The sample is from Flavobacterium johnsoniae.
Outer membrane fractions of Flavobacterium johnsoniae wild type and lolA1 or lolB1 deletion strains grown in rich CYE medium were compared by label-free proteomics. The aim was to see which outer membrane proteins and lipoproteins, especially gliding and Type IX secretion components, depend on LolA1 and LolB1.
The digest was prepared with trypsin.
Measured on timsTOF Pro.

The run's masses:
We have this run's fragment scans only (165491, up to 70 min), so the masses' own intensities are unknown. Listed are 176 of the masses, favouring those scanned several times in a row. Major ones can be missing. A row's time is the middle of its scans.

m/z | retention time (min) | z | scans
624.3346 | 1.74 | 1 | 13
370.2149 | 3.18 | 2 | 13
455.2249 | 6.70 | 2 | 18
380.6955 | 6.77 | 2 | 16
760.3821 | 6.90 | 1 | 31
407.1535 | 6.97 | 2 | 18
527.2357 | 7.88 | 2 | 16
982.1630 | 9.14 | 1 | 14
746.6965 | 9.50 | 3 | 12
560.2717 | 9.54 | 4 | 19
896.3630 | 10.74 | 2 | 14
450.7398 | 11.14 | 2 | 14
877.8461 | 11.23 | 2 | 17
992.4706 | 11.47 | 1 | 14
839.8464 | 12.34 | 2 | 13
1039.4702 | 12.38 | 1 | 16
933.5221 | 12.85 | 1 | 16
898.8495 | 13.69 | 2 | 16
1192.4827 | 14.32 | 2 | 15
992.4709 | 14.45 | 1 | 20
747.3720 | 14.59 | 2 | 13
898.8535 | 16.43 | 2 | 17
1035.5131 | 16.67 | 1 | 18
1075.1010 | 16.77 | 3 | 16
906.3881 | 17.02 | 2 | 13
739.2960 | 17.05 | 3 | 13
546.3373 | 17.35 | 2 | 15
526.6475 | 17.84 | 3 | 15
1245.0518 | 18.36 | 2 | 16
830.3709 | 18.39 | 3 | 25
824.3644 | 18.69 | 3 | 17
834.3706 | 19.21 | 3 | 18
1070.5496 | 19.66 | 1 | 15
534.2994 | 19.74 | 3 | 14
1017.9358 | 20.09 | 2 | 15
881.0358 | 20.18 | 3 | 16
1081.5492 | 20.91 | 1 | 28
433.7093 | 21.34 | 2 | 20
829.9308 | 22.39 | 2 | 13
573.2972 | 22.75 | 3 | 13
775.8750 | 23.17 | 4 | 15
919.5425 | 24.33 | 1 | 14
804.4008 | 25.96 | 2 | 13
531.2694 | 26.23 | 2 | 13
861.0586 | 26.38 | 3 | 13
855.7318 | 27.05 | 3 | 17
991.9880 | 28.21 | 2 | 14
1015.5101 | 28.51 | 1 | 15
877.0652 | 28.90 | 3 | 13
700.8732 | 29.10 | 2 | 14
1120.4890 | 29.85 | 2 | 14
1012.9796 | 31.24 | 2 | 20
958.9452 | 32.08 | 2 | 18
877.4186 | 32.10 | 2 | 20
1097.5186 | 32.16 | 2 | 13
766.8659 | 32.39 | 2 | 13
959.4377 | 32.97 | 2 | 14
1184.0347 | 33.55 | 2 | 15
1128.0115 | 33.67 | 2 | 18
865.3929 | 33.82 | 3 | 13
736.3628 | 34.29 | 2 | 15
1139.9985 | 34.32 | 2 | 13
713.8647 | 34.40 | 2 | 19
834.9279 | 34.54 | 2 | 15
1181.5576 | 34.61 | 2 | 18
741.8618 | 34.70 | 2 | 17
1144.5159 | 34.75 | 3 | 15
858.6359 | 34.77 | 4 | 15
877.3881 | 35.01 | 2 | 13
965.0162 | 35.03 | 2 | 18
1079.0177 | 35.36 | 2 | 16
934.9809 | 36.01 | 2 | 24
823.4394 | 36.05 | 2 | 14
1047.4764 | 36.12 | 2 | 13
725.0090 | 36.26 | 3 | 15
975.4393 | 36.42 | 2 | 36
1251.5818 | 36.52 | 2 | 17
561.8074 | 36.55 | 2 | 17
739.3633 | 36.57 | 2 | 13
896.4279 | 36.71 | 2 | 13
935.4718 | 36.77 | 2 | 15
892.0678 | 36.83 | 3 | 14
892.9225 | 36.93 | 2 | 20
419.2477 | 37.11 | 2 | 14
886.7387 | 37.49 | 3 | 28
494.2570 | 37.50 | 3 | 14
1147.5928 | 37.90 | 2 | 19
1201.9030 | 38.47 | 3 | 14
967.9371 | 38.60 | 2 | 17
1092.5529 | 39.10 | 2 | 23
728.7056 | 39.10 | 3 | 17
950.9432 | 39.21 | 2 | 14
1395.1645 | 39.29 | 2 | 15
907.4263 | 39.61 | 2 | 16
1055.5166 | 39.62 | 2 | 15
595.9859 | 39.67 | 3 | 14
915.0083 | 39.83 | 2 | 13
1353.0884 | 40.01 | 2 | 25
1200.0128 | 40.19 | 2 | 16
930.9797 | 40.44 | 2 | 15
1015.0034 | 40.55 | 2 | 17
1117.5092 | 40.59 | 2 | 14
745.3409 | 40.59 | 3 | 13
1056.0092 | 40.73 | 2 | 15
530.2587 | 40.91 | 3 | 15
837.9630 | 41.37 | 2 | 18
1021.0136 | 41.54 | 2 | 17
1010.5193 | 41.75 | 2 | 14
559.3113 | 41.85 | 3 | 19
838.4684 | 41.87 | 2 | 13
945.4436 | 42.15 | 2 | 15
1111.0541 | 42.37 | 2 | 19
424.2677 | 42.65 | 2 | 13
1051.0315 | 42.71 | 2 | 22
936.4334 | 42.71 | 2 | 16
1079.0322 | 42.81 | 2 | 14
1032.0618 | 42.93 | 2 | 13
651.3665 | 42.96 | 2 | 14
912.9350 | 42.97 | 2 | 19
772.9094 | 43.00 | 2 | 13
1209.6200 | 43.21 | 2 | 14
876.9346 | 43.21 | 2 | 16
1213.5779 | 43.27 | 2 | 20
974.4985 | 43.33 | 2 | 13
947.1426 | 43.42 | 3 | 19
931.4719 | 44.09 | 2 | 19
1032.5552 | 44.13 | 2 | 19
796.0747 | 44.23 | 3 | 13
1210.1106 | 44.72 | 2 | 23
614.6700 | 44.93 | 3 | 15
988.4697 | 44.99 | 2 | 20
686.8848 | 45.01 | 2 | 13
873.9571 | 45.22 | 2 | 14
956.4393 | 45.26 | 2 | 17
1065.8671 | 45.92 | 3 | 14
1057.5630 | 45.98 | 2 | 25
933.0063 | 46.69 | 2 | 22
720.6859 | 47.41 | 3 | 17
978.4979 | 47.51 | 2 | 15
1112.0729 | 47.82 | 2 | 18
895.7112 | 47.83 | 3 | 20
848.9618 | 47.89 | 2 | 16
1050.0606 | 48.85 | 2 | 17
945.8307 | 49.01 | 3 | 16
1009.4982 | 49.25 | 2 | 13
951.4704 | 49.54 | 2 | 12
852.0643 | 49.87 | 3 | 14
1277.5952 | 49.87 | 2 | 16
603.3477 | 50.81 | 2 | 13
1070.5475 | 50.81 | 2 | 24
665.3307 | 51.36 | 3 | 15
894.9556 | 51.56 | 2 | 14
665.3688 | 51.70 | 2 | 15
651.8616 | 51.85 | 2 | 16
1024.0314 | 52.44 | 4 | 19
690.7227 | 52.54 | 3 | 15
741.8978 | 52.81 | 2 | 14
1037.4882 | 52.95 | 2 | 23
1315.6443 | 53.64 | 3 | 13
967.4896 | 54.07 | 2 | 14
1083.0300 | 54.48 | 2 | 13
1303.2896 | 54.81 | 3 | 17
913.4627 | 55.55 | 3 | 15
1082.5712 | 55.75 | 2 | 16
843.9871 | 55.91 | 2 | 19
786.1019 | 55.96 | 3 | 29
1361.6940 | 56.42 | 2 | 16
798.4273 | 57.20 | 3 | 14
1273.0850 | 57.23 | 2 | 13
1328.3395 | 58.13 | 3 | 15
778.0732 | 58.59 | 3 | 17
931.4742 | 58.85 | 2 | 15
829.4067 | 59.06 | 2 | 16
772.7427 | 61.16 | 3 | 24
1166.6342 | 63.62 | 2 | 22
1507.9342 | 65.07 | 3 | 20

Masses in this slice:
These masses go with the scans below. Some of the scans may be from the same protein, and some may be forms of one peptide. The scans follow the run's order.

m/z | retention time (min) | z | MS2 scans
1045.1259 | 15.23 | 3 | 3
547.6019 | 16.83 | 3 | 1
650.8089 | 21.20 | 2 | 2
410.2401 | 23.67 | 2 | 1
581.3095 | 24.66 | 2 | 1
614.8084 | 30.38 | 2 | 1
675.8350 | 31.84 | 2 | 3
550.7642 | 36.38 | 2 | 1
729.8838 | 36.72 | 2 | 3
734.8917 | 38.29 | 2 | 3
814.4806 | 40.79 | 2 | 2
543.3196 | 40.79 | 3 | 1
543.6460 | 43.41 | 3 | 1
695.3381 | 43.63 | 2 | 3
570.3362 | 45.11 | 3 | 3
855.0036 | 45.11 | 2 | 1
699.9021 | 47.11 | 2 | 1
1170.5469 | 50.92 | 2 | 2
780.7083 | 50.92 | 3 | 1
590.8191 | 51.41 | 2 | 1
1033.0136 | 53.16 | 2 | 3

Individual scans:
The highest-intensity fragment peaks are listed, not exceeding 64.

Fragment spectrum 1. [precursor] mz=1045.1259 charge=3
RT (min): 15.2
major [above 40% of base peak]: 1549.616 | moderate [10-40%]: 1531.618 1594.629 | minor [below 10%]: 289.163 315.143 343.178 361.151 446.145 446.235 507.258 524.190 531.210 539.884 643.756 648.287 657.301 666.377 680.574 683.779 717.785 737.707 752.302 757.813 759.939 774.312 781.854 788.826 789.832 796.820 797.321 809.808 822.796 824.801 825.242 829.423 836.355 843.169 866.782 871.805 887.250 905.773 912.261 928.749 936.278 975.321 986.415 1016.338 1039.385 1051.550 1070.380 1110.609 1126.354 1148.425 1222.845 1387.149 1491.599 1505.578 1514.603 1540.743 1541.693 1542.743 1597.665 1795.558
Explained peaks: 289.16 is y2 +NR, 507.26 is y4 +FA, 1514.60 is b13, 757.81 is b13++, 343.18 is y3-NH3, 315.14 is a3
Candidates, best first: {"NNNKGYIDSYDDDDNENTPETIVFANR": "low"}

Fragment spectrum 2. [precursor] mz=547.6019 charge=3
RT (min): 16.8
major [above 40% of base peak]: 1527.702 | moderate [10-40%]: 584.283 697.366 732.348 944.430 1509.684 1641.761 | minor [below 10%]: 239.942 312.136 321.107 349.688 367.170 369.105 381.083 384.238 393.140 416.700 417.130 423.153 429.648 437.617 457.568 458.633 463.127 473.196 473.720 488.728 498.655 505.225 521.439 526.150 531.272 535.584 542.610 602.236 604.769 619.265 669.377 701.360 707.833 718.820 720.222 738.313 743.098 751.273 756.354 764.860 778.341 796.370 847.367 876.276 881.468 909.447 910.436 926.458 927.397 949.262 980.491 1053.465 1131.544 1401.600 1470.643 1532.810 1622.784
Explained peaks: 505.23 is y4, 619.27 is y5 +N, 732.35 is y6 +L, 847.37 is y7 +D, 944.43 is y8 +P, 1527.70 is y14, 384.24 is b4, 697.37 is b7 +PSE, 909.45 is b9 +PD, 602.24 is y5-NH3, 927.40 is y8-NH3, 1509.68 is y14-H2O
Candidates, best first: {"IGGRPSEPDLNDNEK": "very high"}

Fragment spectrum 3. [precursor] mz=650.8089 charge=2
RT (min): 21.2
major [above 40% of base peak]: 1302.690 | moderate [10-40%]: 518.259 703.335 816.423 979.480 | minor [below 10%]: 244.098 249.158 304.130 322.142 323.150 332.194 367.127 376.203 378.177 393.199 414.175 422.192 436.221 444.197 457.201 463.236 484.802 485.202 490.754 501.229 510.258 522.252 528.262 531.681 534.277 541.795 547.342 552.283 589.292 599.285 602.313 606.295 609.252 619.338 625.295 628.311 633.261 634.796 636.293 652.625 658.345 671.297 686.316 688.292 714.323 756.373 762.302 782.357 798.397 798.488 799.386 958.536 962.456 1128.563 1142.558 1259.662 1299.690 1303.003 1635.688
Explained peaks: 332.19 is y3 +GQK, 518.26 is y5 +GE, 589.29 is y6 +A, 703.34 is y7 +N, 816.42 is y8 +L, 979.48 is y9 +Y, 1142.56 is y10 +Y, 322.14 is b3 +ASY, 485.20 is b4 +Y, 501.23 is y5-NH3, 686.32 is y7-NH3, 798.40 is y8-H2O, 799.39 is y8-NH3, 962.46 is y9-NH3, 606.30 is y11-H2O++, 304.13 is b3-H2O
Candidates, best first: {"ASYYLNAGEGQK": "very high"}

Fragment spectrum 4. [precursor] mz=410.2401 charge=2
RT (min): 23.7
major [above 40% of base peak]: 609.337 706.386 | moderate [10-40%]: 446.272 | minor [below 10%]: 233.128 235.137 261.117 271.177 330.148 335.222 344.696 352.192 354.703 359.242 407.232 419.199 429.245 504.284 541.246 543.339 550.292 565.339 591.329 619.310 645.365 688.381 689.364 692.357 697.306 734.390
Explained peaks: 359.24 is y3 +ALR, 446.27 is y4 +S, 609.34 is y5 +Y, 706.39 is y6 +P, 645.37 is b6, 271.18 is y2-NH3, 429.25 is y4-NH3, 591.33 is y5-H2O, 688.38 is y6-H2O, 689.36 is y6-NH3, 344.70 is y6-H2O++
Candidates, best first: {"IPYSALR": "very high"}

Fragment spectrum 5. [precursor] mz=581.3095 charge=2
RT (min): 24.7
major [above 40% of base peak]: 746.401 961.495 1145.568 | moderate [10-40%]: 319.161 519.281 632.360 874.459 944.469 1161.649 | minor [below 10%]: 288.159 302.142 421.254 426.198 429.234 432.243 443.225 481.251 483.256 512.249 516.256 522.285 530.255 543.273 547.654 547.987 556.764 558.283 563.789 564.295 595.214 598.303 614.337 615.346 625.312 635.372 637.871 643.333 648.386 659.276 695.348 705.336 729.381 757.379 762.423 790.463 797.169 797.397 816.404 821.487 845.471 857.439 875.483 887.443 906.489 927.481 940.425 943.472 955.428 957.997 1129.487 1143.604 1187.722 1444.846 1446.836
Explained peaks: 319.16 is y3 +DGK, 432.24 is y4 +I, 519.28 is y5 +S, 632.36 is y6 +I, 746.40 is y7 +N, 874.46 is y8 +Q, 961.50 is y9 +S, 481.25 is y9++, 288.16 is b3 +SIS, 530.26 is b5 +QN, 643.33 is b6 +I, 729.38 is y7-NH3, 857.44 is y8-NH3, 943.47 is y9-H2O, 944.47 is y9-NH3, 512.25 is b5-H2O, 615.35 is a6, 429.23 is int ISID, 443.23 is int ISQN
Candidates, best first: {"SISQNISIDGK": "very high"}

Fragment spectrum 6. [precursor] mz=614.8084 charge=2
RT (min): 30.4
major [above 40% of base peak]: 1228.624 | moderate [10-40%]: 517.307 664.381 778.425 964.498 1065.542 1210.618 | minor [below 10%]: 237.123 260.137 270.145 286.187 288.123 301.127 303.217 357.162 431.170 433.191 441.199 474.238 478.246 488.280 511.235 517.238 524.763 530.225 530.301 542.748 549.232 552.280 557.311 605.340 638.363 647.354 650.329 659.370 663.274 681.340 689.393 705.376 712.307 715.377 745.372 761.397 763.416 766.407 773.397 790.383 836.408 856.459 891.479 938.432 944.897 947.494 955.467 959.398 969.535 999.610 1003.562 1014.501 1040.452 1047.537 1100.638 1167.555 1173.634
Explained peaks: 303.22 is y2 +RK, 517.31 is y4 +VD, 664.38 is y5 +F, 778.43 is y6 +N, 964.50 is y7 +W, 1065.54 is y8 +T, 712.31 is b5, 286.19 is y2-NH3, 647.35 is y5-NH3, 761.40 is y6-NH3, 474.24 is y7-NH3++, 1047.54 is y8-H2O, 524.76 is y8-NH3++, 433.19 is b3-H2O, 237.12 is a2, 301.13 is int WN
Candidates, best first: {"YTWNFVDRK": "very high"}

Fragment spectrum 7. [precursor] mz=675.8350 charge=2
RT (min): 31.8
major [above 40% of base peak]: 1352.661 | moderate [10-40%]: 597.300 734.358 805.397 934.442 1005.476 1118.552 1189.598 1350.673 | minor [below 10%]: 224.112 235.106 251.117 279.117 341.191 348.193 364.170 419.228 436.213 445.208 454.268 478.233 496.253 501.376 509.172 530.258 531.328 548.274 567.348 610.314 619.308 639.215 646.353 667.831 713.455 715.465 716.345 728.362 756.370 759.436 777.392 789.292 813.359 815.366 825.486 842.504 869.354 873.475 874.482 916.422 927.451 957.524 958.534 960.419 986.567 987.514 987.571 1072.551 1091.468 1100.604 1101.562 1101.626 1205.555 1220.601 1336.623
Explained peaks: 501.38 is y4, 713.46 is y6 +PD, 842.50 is y7 +E, 957.52 is y8 +D, 1072.55 is y9 +D, 610.31 is y10++ +F, 279.12 is b2 +MF, 509.17 is b4 +DD, 1091.47 is b9
Candidates, best first: {"MFDDEPDKILK": "high"}
Further peaks fit a co-eluting peptide: SYIINIDKVER, charge 2, m/z 675.38; its peaks: 531.33 is y4, 646.35 is y5, 759.44 is y6, 873.48 is y7, 986.57 is y8

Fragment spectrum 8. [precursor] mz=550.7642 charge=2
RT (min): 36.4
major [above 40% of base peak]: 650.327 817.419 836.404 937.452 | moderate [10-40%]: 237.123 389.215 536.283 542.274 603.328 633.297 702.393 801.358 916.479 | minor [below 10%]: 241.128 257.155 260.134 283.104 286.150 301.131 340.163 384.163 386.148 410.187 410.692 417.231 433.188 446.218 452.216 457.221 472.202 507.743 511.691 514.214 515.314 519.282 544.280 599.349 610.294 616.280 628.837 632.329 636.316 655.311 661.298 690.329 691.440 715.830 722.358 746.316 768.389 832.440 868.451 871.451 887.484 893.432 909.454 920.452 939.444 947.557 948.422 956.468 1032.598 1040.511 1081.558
Against scan 6, the neutral mass is about 128.09 Da lighter. Shifted by that mass: that scan's y4 to 389.22 (y3 here), y5 to 536.28 (y4 here), y6 to 650.33 (y5 here), y7 to 836.40 (y6 here), y8 to 937.45 (y7 here).
Explained peaks: 389.22 is y3 +VDR, 536.28 is y4 +F, 650.33 is y5 +N, 836.40 is y6 +W, 937.45 is y7 +T, 260.13 is y4-NH3++, 633.30 is y5-NH3, 433.19 is b3-H2O, 237.12 is a2, 301.13 is int WN
Candidates, best first: {"YTWNFVDR": "very high"}

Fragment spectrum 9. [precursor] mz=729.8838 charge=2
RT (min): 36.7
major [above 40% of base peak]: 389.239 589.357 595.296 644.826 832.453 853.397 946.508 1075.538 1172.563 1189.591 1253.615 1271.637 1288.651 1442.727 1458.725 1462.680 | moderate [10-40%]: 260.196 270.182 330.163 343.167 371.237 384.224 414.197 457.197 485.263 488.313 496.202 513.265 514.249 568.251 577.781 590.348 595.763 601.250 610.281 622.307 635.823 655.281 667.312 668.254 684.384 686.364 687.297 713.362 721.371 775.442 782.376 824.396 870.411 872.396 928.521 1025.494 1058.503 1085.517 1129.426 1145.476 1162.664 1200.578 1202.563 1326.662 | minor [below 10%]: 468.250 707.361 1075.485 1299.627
Explained peaks: 260.20 is y2 +IK, 389.24 is y3 +E, 488.31 is y4 +V, 589.36 is y5 +T, 775.44 is y6 +W, 832.45 is y7 +G, 946.51 is y8 +N, 1075.54 is y9 +E, 1189.59 is y10 +N, 595.30 is y10++, 1288.65 is y11 +V, 644.83 is y11++, 270.18 is b3 +AVV, 384.22 is b4 +N, 513.27 is b5 +E, 870.41 is b8 +NGW, 1058.50 is y9-NH3, 1172.56 is y10-NH3, 1271.64 is y11-NH3, 635.82 is y11-H2O++, 610.28 is b6-NH3, 667.31 is b7-NH3, 853.40 is b8-NH3, 721.37 is precursor-NH3++, 330.16 is int TVE
Candidates, best first: {"AVVNENGWTVEIK": "very high"}

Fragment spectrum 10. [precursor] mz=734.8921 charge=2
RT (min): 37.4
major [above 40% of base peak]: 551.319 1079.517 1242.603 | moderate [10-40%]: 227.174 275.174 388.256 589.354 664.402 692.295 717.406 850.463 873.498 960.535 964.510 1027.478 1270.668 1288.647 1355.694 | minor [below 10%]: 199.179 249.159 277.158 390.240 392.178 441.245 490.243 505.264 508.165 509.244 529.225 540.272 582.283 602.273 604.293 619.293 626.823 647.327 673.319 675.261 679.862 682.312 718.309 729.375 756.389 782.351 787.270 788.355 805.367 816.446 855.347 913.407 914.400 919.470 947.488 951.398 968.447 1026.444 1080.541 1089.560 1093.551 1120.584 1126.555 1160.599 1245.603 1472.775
Explained peaks: 275.17 is y3 +GAK, 388.26 is y4 +I, 551.32 is y5 +Y, 664.40 is y6 +I, 850.46 is y8 +DA, 964.51 is y9 +N, 1079.52 is y10 +D, 540.27 is y10++, 1242.60 is y11 +Y, 1355.69 is y12 +L, 227.17 is b2 +IL, 390.24 is b3 +Y, 505.26 is b4 +D, 805.37 is b7 +NDA, 947.49 is y9-NH3, 602.27 is b5-NH3, 788.36 is b7-NH3, 199.18 is a2, 508.17 is int YDND
Candidates, best first: {"ILYDNDAIYIGAK": "very high"}

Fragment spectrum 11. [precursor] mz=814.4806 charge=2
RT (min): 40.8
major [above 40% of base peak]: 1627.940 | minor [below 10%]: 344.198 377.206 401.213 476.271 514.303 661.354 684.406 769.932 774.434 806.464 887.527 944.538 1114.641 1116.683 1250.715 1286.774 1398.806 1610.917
Explained peaks: 377.21 is y3 +TEK, 476.27 is y4 +V, 661.35 is y6 +NA, 774.43 is y7 +L, 887.53 is y8 +I, 944.54 is y9 +G, 1114.64 is y11 +GI, 1398.81 is y14 +NGL, 344.20 is b3 +TKN, 401.21 is b4 +G, 514.30 is b5 +L, 684.41 is b7 +GI, 1627.94 is precursor
Candidates, best first: {"TKNGLGIGILNAVTEK": "high"}

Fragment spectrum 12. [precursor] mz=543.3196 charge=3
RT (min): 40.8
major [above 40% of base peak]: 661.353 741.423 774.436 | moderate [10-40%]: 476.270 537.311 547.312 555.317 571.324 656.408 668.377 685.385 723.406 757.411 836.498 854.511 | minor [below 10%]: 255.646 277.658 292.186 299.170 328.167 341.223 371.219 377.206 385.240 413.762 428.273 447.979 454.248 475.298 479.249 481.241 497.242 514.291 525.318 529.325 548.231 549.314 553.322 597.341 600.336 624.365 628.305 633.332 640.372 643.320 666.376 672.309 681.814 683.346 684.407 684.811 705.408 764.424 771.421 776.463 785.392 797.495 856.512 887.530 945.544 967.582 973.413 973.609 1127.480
Same neutral mass as scan 11, at another charge and at about the same time. Recurring here: scan 11's b5, b7, y3, y4, y6, y7 and y8.
Explained peaks: 377.21 is y3 +TEK, 476.27 is y4 +V, 547.31 is y5 +A, 661.35 is y6 +N, 774.44 is y7 +L, 887.53 is y8 +I, 529.33 is y10++ +IG, 514.29 is b5, 571.32 is b6 +G, 684.41 is b7 +I, 741.42 is b8 +G, 371.22 is b8++, 854.51 is b9 +I, 967.58 is b10 +L, 757.41 is y7-NH3, 549.31 is y11-NH3++, 723.41 is b8-H2O, 836.50 is b9-H2O, 475.30 is b10-H2O++, 668.38 is b14-NH3++, 656.41 is a7, 537.31 is precursor-H2O+++, 299.17 is int LNA
Candidates, best first: {"TKNGLGIGILNAVTEK": "very high"}

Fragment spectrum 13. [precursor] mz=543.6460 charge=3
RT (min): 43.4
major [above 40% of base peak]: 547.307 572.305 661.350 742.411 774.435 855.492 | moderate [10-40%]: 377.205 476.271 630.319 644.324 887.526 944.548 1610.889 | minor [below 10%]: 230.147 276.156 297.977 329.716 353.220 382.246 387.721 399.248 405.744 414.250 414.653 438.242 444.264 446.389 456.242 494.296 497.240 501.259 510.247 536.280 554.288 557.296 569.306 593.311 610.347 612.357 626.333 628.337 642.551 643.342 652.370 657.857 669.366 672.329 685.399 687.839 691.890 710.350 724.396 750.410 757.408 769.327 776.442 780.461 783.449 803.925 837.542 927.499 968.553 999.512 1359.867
Compared with scan 11, this peptide measures about 0.97 Da heavier. Recurring here: that scan's y3, y4, y6, y7, y8 and y9.
Explained peaks: 276.16 is y2 +EK, 377.21 is y3 +T, 476.27 is y4 +V, 547.31 is y5 +A, 661.35 is y6 +N, 774.44 is y7 +L, 387.72 is y7++, 887.53 is y8 +I, 444.26 is y8++, 944.55 is y9 +G, 230.15 is b2 +TK, 572.31 is b6, 685.40 is b7 +I, 742.41 is b8 +G, 855.49 is b9 +I, 643.34 is y6-H2O, 644.32 is y6-NH3, 757.41 is y7-NH3, 927.50 is y9-NH3, 691.89 is y14-NH3++, 554.29 is b6-H2O, 724.40 is b8-H2O
Candidates, best first: {"TKN(deam)GLGIGILNAVTEK": "high"}

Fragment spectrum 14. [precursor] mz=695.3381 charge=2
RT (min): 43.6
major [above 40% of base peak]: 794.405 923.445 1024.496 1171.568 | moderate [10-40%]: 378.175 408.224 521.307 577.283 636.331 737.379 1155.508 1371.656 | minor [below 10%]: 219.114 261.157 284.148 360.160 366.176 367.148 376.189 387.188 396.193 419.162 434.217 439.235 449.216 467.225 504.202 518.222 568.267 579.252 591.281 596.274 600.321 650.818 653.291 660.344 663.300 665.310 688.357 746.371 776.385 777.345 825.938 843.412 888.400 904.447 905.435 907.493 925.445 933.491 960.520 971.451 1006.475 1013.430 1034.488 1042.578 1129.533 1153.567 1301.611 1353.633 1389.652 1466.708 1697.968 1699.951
Explained peaks: 261.16 is y2 +NK, 408.22 is y3 +F, 521.31 is y4 +L, 636.33 is y5 +D, 737.38 is y6 +T, 794.41 is y7 +G, 923.45 is y8 +E, 1024.50 is y9 +T, 1171.57 is y10 +F, 219.11 is b2 +AF, 366.18 is b3 +F, 467.23 is b4 +T, 596.27 is b5 +E, 653.29 is b6 +G, 1129.53 is b10, 776.39 is y7-H2O, 905.44 is y8-H2O, 1006.48 is y9-H2O, 1153.57 is y10-H2O, 577.28 is y10-H2O++, 1301.61 is y11-NH3, 650.82 is y11-H2O++, 449.22 is b4-H2O, 439.24 is a4, 376.19 is int DLF, 387.19 is int GTDL, 396.19 is int FFT
Candidates, best first: {"AFFTEGTDLFNK": "very high"}

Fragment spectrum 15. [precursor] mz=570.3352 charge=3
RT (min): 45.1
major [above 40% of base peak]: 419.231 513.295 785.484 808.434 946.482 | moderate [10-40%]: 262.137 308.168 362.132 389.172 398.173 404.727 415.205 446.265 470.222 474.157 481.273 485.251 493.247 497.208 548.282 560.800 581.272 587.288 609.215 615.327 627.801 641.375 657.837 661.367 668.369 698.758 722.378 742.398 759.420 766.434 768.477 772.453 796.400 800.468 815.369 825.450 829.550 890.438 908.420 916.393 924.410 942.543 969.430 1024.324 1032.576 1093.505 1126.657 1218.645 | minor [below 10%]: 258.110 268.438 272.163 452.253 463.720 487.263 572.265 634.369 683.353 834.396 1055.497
Explained peaks: 785.48 is y7, 1126.66 is y10 +QNV, 825.45 is b7, 808.43 is b7-NH3
Candidates, best first: {"IIEQVQNVNLINALK": "low"}

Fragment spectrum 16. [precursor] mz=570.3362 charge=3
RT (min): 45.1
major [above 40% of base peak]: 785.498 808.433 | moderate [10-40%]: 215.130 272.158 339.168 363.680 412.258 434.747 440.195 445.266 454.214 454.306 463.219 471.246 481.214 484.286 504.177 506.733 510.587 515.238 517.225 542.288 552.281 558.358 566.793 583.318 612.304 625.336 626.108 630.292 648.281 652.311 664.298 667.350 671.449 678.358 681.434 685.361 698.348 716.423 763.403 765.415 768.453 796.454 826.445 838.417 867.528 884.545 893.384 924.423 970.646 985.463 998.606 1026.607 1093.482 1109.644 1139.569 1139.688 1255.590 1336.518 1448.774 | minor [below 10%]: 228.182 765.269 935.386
Explained peaks: 558.36 is y5, 671.45 is y6 +L, 785.50 is y7 +N, 884.55 is y8 +V, 998.61 is y9 +N, 484.29 is b4, 768.45 is y7-NH3, 867.53 is y8-NH3, 1109.64 is y10-NH3, 808.43 is b7-NH3, 412.26 is int LINA
Candidates, best first: {"IIEQVQNVNLINALK": "high"}

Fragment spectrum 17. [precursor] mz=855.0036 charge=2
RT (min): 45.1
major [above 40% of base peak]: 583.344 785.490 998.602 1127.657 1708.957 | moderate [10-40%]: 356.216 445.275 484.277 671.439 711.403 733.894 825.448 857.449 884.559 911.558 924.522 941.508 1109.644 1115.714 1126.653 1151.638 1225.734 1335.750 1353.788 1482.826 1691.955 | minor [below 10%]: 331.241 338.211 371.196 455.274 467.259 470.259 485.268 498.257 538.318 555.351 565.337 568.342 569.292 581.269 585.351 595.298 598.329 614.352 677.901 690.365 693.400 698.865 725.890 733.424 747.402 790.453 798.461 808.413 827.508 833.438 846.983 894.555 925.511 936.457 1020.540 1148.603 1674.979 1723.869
The same neutral mass as scan 16, at another charge and at about the same time. Shared peaks include scan 16's b4, y6, y7, y8 and y9.
Explained peaks: 445.28 is y4, 671.44 is y6 +LI, 785.49 is y7 +N, 884.56 is y8 +V, 998.60 is y9 +N, 1126.65 is y10 +Q, 1225.73 is y11 +V, 1353.79 is y12 +Q, 1482.83 is y13 +E, 798.46 is y14++ +I, 356.22 is b3 +IIE, 484.28 is b4 +Q, 583.34 is b5 +V, 711.40 is b6 +Q, 825.45 is b7 +N, 924.52 is b8 +V, 1151.64 is b10 +NL, 1109.64 is y10-NH3, 338.21 is b3-H2O, 565.34 is b5-H2O, 693.40 is b6-H2O, 808.41 is b7-NH3, 1020.54 is b9-H2O, 555.35 is a5, 371.20 is int IEQ, 470.26 is int IEQV
Candidates, best first: {"IIEQVQNVNLINALK": "very high"}

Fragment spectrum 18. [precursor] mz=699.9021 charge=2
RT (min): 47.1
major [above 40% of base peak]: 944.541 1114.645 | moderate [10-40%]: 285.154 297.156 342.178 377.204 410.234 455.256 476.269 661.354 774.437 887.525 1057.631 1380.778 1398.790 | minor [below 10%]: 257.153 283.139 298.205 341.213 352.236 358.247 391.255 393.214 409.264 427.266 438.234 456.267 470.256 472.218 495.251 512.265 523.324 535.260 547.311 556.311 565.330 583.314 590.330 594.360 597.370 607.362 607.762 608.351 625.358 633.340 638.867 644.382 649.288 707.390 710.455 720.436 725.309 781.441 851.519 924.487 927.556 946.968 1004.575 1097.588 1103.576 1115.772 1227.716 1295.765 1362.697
Compared with scan 12, this peptide measures about 229.15 Da lighter. Shared peaks include that scan's y3, y4, y5, y6, y7 and y8. Moved by the same mass: scan 12's b6 to 342.18 (b4 here), b7 to 455.26 (b5 here), b9 to 625.36 (b7 here).
Explained peaks: 377.20 is y3 +TEK, 476.27 is y4 +V, 547.31 is y5 +A, 661.35 is y6 +N, 774.44 is y7 +L, 887.53 is y8 +I, 944.54 is y9 +G, 1057.63 is y10 +I, 1114.65 is y11 +G, 1227.72 is y12 +L, 285.15 is b3 +NGL, 342.18 is b4 +G, 455.26 is b5 +I, 625.36 is b7 +GI, 438.23 is b5-NH3, 495.25 is b6-NH3, 607.36 is b7-H2O, 608.35 is b7-NH3, 720.44 is b8-H2O, 1004.58 is b11-H2O, 427.27 is a5, 597.37 is a7, 1398.79 is precursor
Candidates, best first: {"NGLGIGILNAVTEK": "very high"}

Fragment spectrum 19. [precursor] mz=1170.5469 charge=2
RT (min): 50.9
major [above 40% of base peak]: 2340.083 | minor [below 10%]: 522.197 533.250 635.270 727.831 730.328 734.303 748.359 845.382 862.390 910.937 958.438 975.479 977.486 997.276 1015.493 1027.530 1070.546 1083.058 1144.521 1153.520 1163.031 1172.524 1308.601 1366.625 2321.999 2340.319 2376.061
Explained peaks: 1308.60 is y10, 635.27 is b5, 748.36 is b6 +L, 862.39 is b7 +N, 975.48 is b8 +L, 845.38 is b7-NH3, 2340.08 is precursor
Candidates, best first: {"YDDQILNLGPFEQQFNENR": "high"}

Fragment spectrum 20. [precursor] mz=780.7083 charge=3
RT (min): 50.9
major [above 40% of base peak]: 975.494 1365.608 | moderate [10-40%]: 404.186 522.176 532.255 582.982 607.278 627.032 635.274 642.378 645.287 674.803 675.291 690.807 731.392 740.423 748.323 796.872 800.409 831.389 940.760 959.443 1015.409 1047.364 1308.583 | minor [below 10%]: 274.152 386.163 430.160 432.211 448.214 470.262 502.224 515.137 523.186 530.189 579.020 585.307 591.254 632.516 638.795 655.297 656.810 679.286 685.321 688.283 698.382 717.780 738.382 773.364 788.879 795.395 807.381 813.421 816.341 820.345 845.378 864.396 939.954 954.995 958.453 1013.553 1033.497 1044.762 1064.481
The same neutral mass as scan 19, at another charge and at about the same time. Recurring here: scan 19's b5, b8 and y10.
Explained peaks: 532.26 is y4, 807.38 is y6 +QF, 404.19 is y6++, 1064.48 is y8 +EQ, 1308.58 is y10 +PF, 1365.61 is y11 +G, 796.87 is y13++ +NL, 522.18 is b4, 635.27 is b5 +I, 975.49 is b8 +LNL, 674.80 is y11-NH3++, 845.38 is b7-NH3, 958.45 is b8-NH3, 470.26 is int DQIL
Candidates, best first: {"YDDQILNLGPFEQQFNENR": "high"}

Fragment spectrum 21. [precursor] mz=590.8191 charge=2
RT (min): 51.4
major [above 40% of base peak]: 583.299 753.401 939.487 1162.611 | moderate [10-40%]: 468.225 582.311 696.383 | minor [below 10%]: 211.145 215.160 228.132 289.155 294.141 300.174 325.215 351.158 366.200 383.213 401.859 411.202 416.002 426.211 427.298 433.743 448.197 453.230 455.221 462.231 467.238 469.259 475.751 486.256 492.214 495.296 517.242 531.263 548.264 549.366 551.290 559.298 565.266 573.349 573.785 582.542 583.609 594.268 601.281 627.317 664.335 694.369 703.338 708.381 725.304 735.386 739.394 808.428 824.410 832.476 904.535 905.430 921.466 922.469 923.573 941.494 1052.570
Explained peaks: 469.26 is y3 +FFR, 583.30 is y4 +N, 696.38 is y5 +I, 753.40 is y6 +G, 939.49 is y7 +W, 1052.57 is y8 +I, 922.47 is y7-NH3, 411.20 is b3-NH3, 467.24 is b4-H2O, 468.23 is b4-NH3, 694.37 is b6-H2O, 582.31 is precursor-NH3++
Candidates, best first: {"QIWGINFFR": "very high"}

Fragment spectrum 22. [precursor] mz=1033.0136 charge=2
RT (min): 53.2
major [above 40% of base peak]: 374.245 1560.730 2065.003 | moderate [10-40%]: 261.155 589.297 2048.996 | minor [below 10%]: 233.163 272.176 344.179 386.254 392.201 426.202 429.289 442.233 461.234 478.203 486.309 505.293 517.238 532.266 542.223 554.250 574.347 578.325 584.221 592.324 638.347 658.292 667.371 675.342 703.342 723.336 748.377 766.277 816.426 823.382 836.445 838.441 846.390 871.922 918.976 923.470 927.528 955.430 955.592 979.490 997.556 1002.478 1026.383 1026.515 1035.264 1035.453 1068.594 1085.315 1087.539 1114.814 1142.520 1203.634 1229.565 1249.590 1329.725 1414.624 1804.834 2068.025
Against scan 3, the neutral mass is about 764.41 Da heavier. Shared peaks include scan 3's y6, y7, y8 and y9. Shifted by that mass: that scan's b4 to 1249.59 (b10 here).
Explained peaks: 461.23 is y4, 589.30 is y6 +AG, 703.34 is y7 +N, 816.43 is y8 +L, 979.49 is y9 +Y, 1229.57 is y11 +SY, 1560.73 is y14 +PYA, 846.39 is y15++ +M, 1804.83 is y16 +L, 261.16 is b2 +LF, 374.25 is b3 +L, 505.29 is b4 +M, 836.45 is b7 +PYA, 923.47 is b8 +S, 1249.59 is b10 +YY, 723.34 is y13-H2O++, 233.16 is a2, 2065.00 is precursor, 392.20 is int FLM
Candidates, best first: {"LFLMPYASYYLNAGEGQK": "very high"}

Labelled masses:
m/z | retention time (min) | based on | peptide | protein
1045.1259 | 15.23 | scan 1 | NNNKGYIDSYDDDDNENTPETIVFANR (only a guess) | a variant or close relative of Uncharacterized protein (A5FJ27), if the peptide is right
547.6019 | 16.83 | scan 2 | IGGRPSEPDLNDNEK | Uncharacterized protein (A5FJ27)
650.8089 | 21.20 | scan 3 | ASYYLNAGEGQK | Uncharacterized protein (A5FJ27)
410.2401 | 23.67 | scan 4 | IPYSALR | Uncharacterized protein (A5FJ27)
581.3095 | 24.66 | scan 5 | SISQNISIDGK | Uncharacterized protein (A5FJ27)
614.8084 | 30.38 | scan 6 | YTWNFVDRK | Uncharacterized protein (A5FJ27)
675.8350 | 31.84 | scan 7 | MFDDEPDKILK | Uncharacterized protein (A5FJ27)
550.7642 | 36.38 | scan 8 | YTWNFVDR | Uncharacterized protein (A5FJ27)
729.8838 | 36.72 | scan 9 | AVVNENGWTVEIK | Uncharacterized protein (A5FJ27)
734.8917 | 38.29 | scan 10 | ILYDNDAIYIGAK | Uncharacterized protein (A5FJ27)
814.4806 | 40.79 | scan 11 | TKNGLGIGILNAVTEK | Uncharacterized protein (A5FJ27)
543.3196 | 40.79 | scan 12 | TKNGLGIGILNAVTEK | Uncharacterized protein (A5FJ27)
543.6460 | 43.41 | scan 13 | TKN(deam)GLGIGILNAVTEK | Uncharacterized protein (A5FJ27)
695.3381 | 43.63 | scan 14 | AFFTEGTDLFNK | Uncharacterized protein (A5FJ27)
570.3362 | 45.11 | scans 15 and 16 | IIEQVQNVNLINALK | Uncharacterized protein (A5FJ27)
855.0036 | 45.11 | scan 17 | IIEQVQNVNLINALK | Uncharacterized protein (A5FJ27)
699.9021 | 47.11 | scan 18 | NGLGIGILNAVTEK | Uncharacterized protein (A5FJ27)
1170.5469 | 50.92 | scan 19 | YDDQILNLGPFEQQFNENR | Uncharacterized protein (A5FJ27)
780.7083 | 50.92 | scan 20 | YDDQILNLGPFEQQFNENR | Uncharacterized protein (A5FJ27)
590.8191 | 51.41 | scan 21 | QIWGINFFR | Uncharacterized protein (A5FJ27)
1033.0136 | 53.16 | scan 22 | LFLMPYASYYLNAGEGQK | Uncharacterized protein (A5FJ27)

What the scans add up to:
- Scans 2, 3, 4, 5, 6, 7, 8, 9, 10, 11, 12, 13, 14, 16, 17, 18, 19, 20, 21 and 22: 16 peptides of Uncharacterized protein (Fjoh_1765, A5FJ27). These scans cover residues 27-37, 73-96, 157-176, 183-191, 200-208, 231-248, 282-312, 321-350 and 355-370 of its 808 residues. Scans 1 and 15 may belong here too.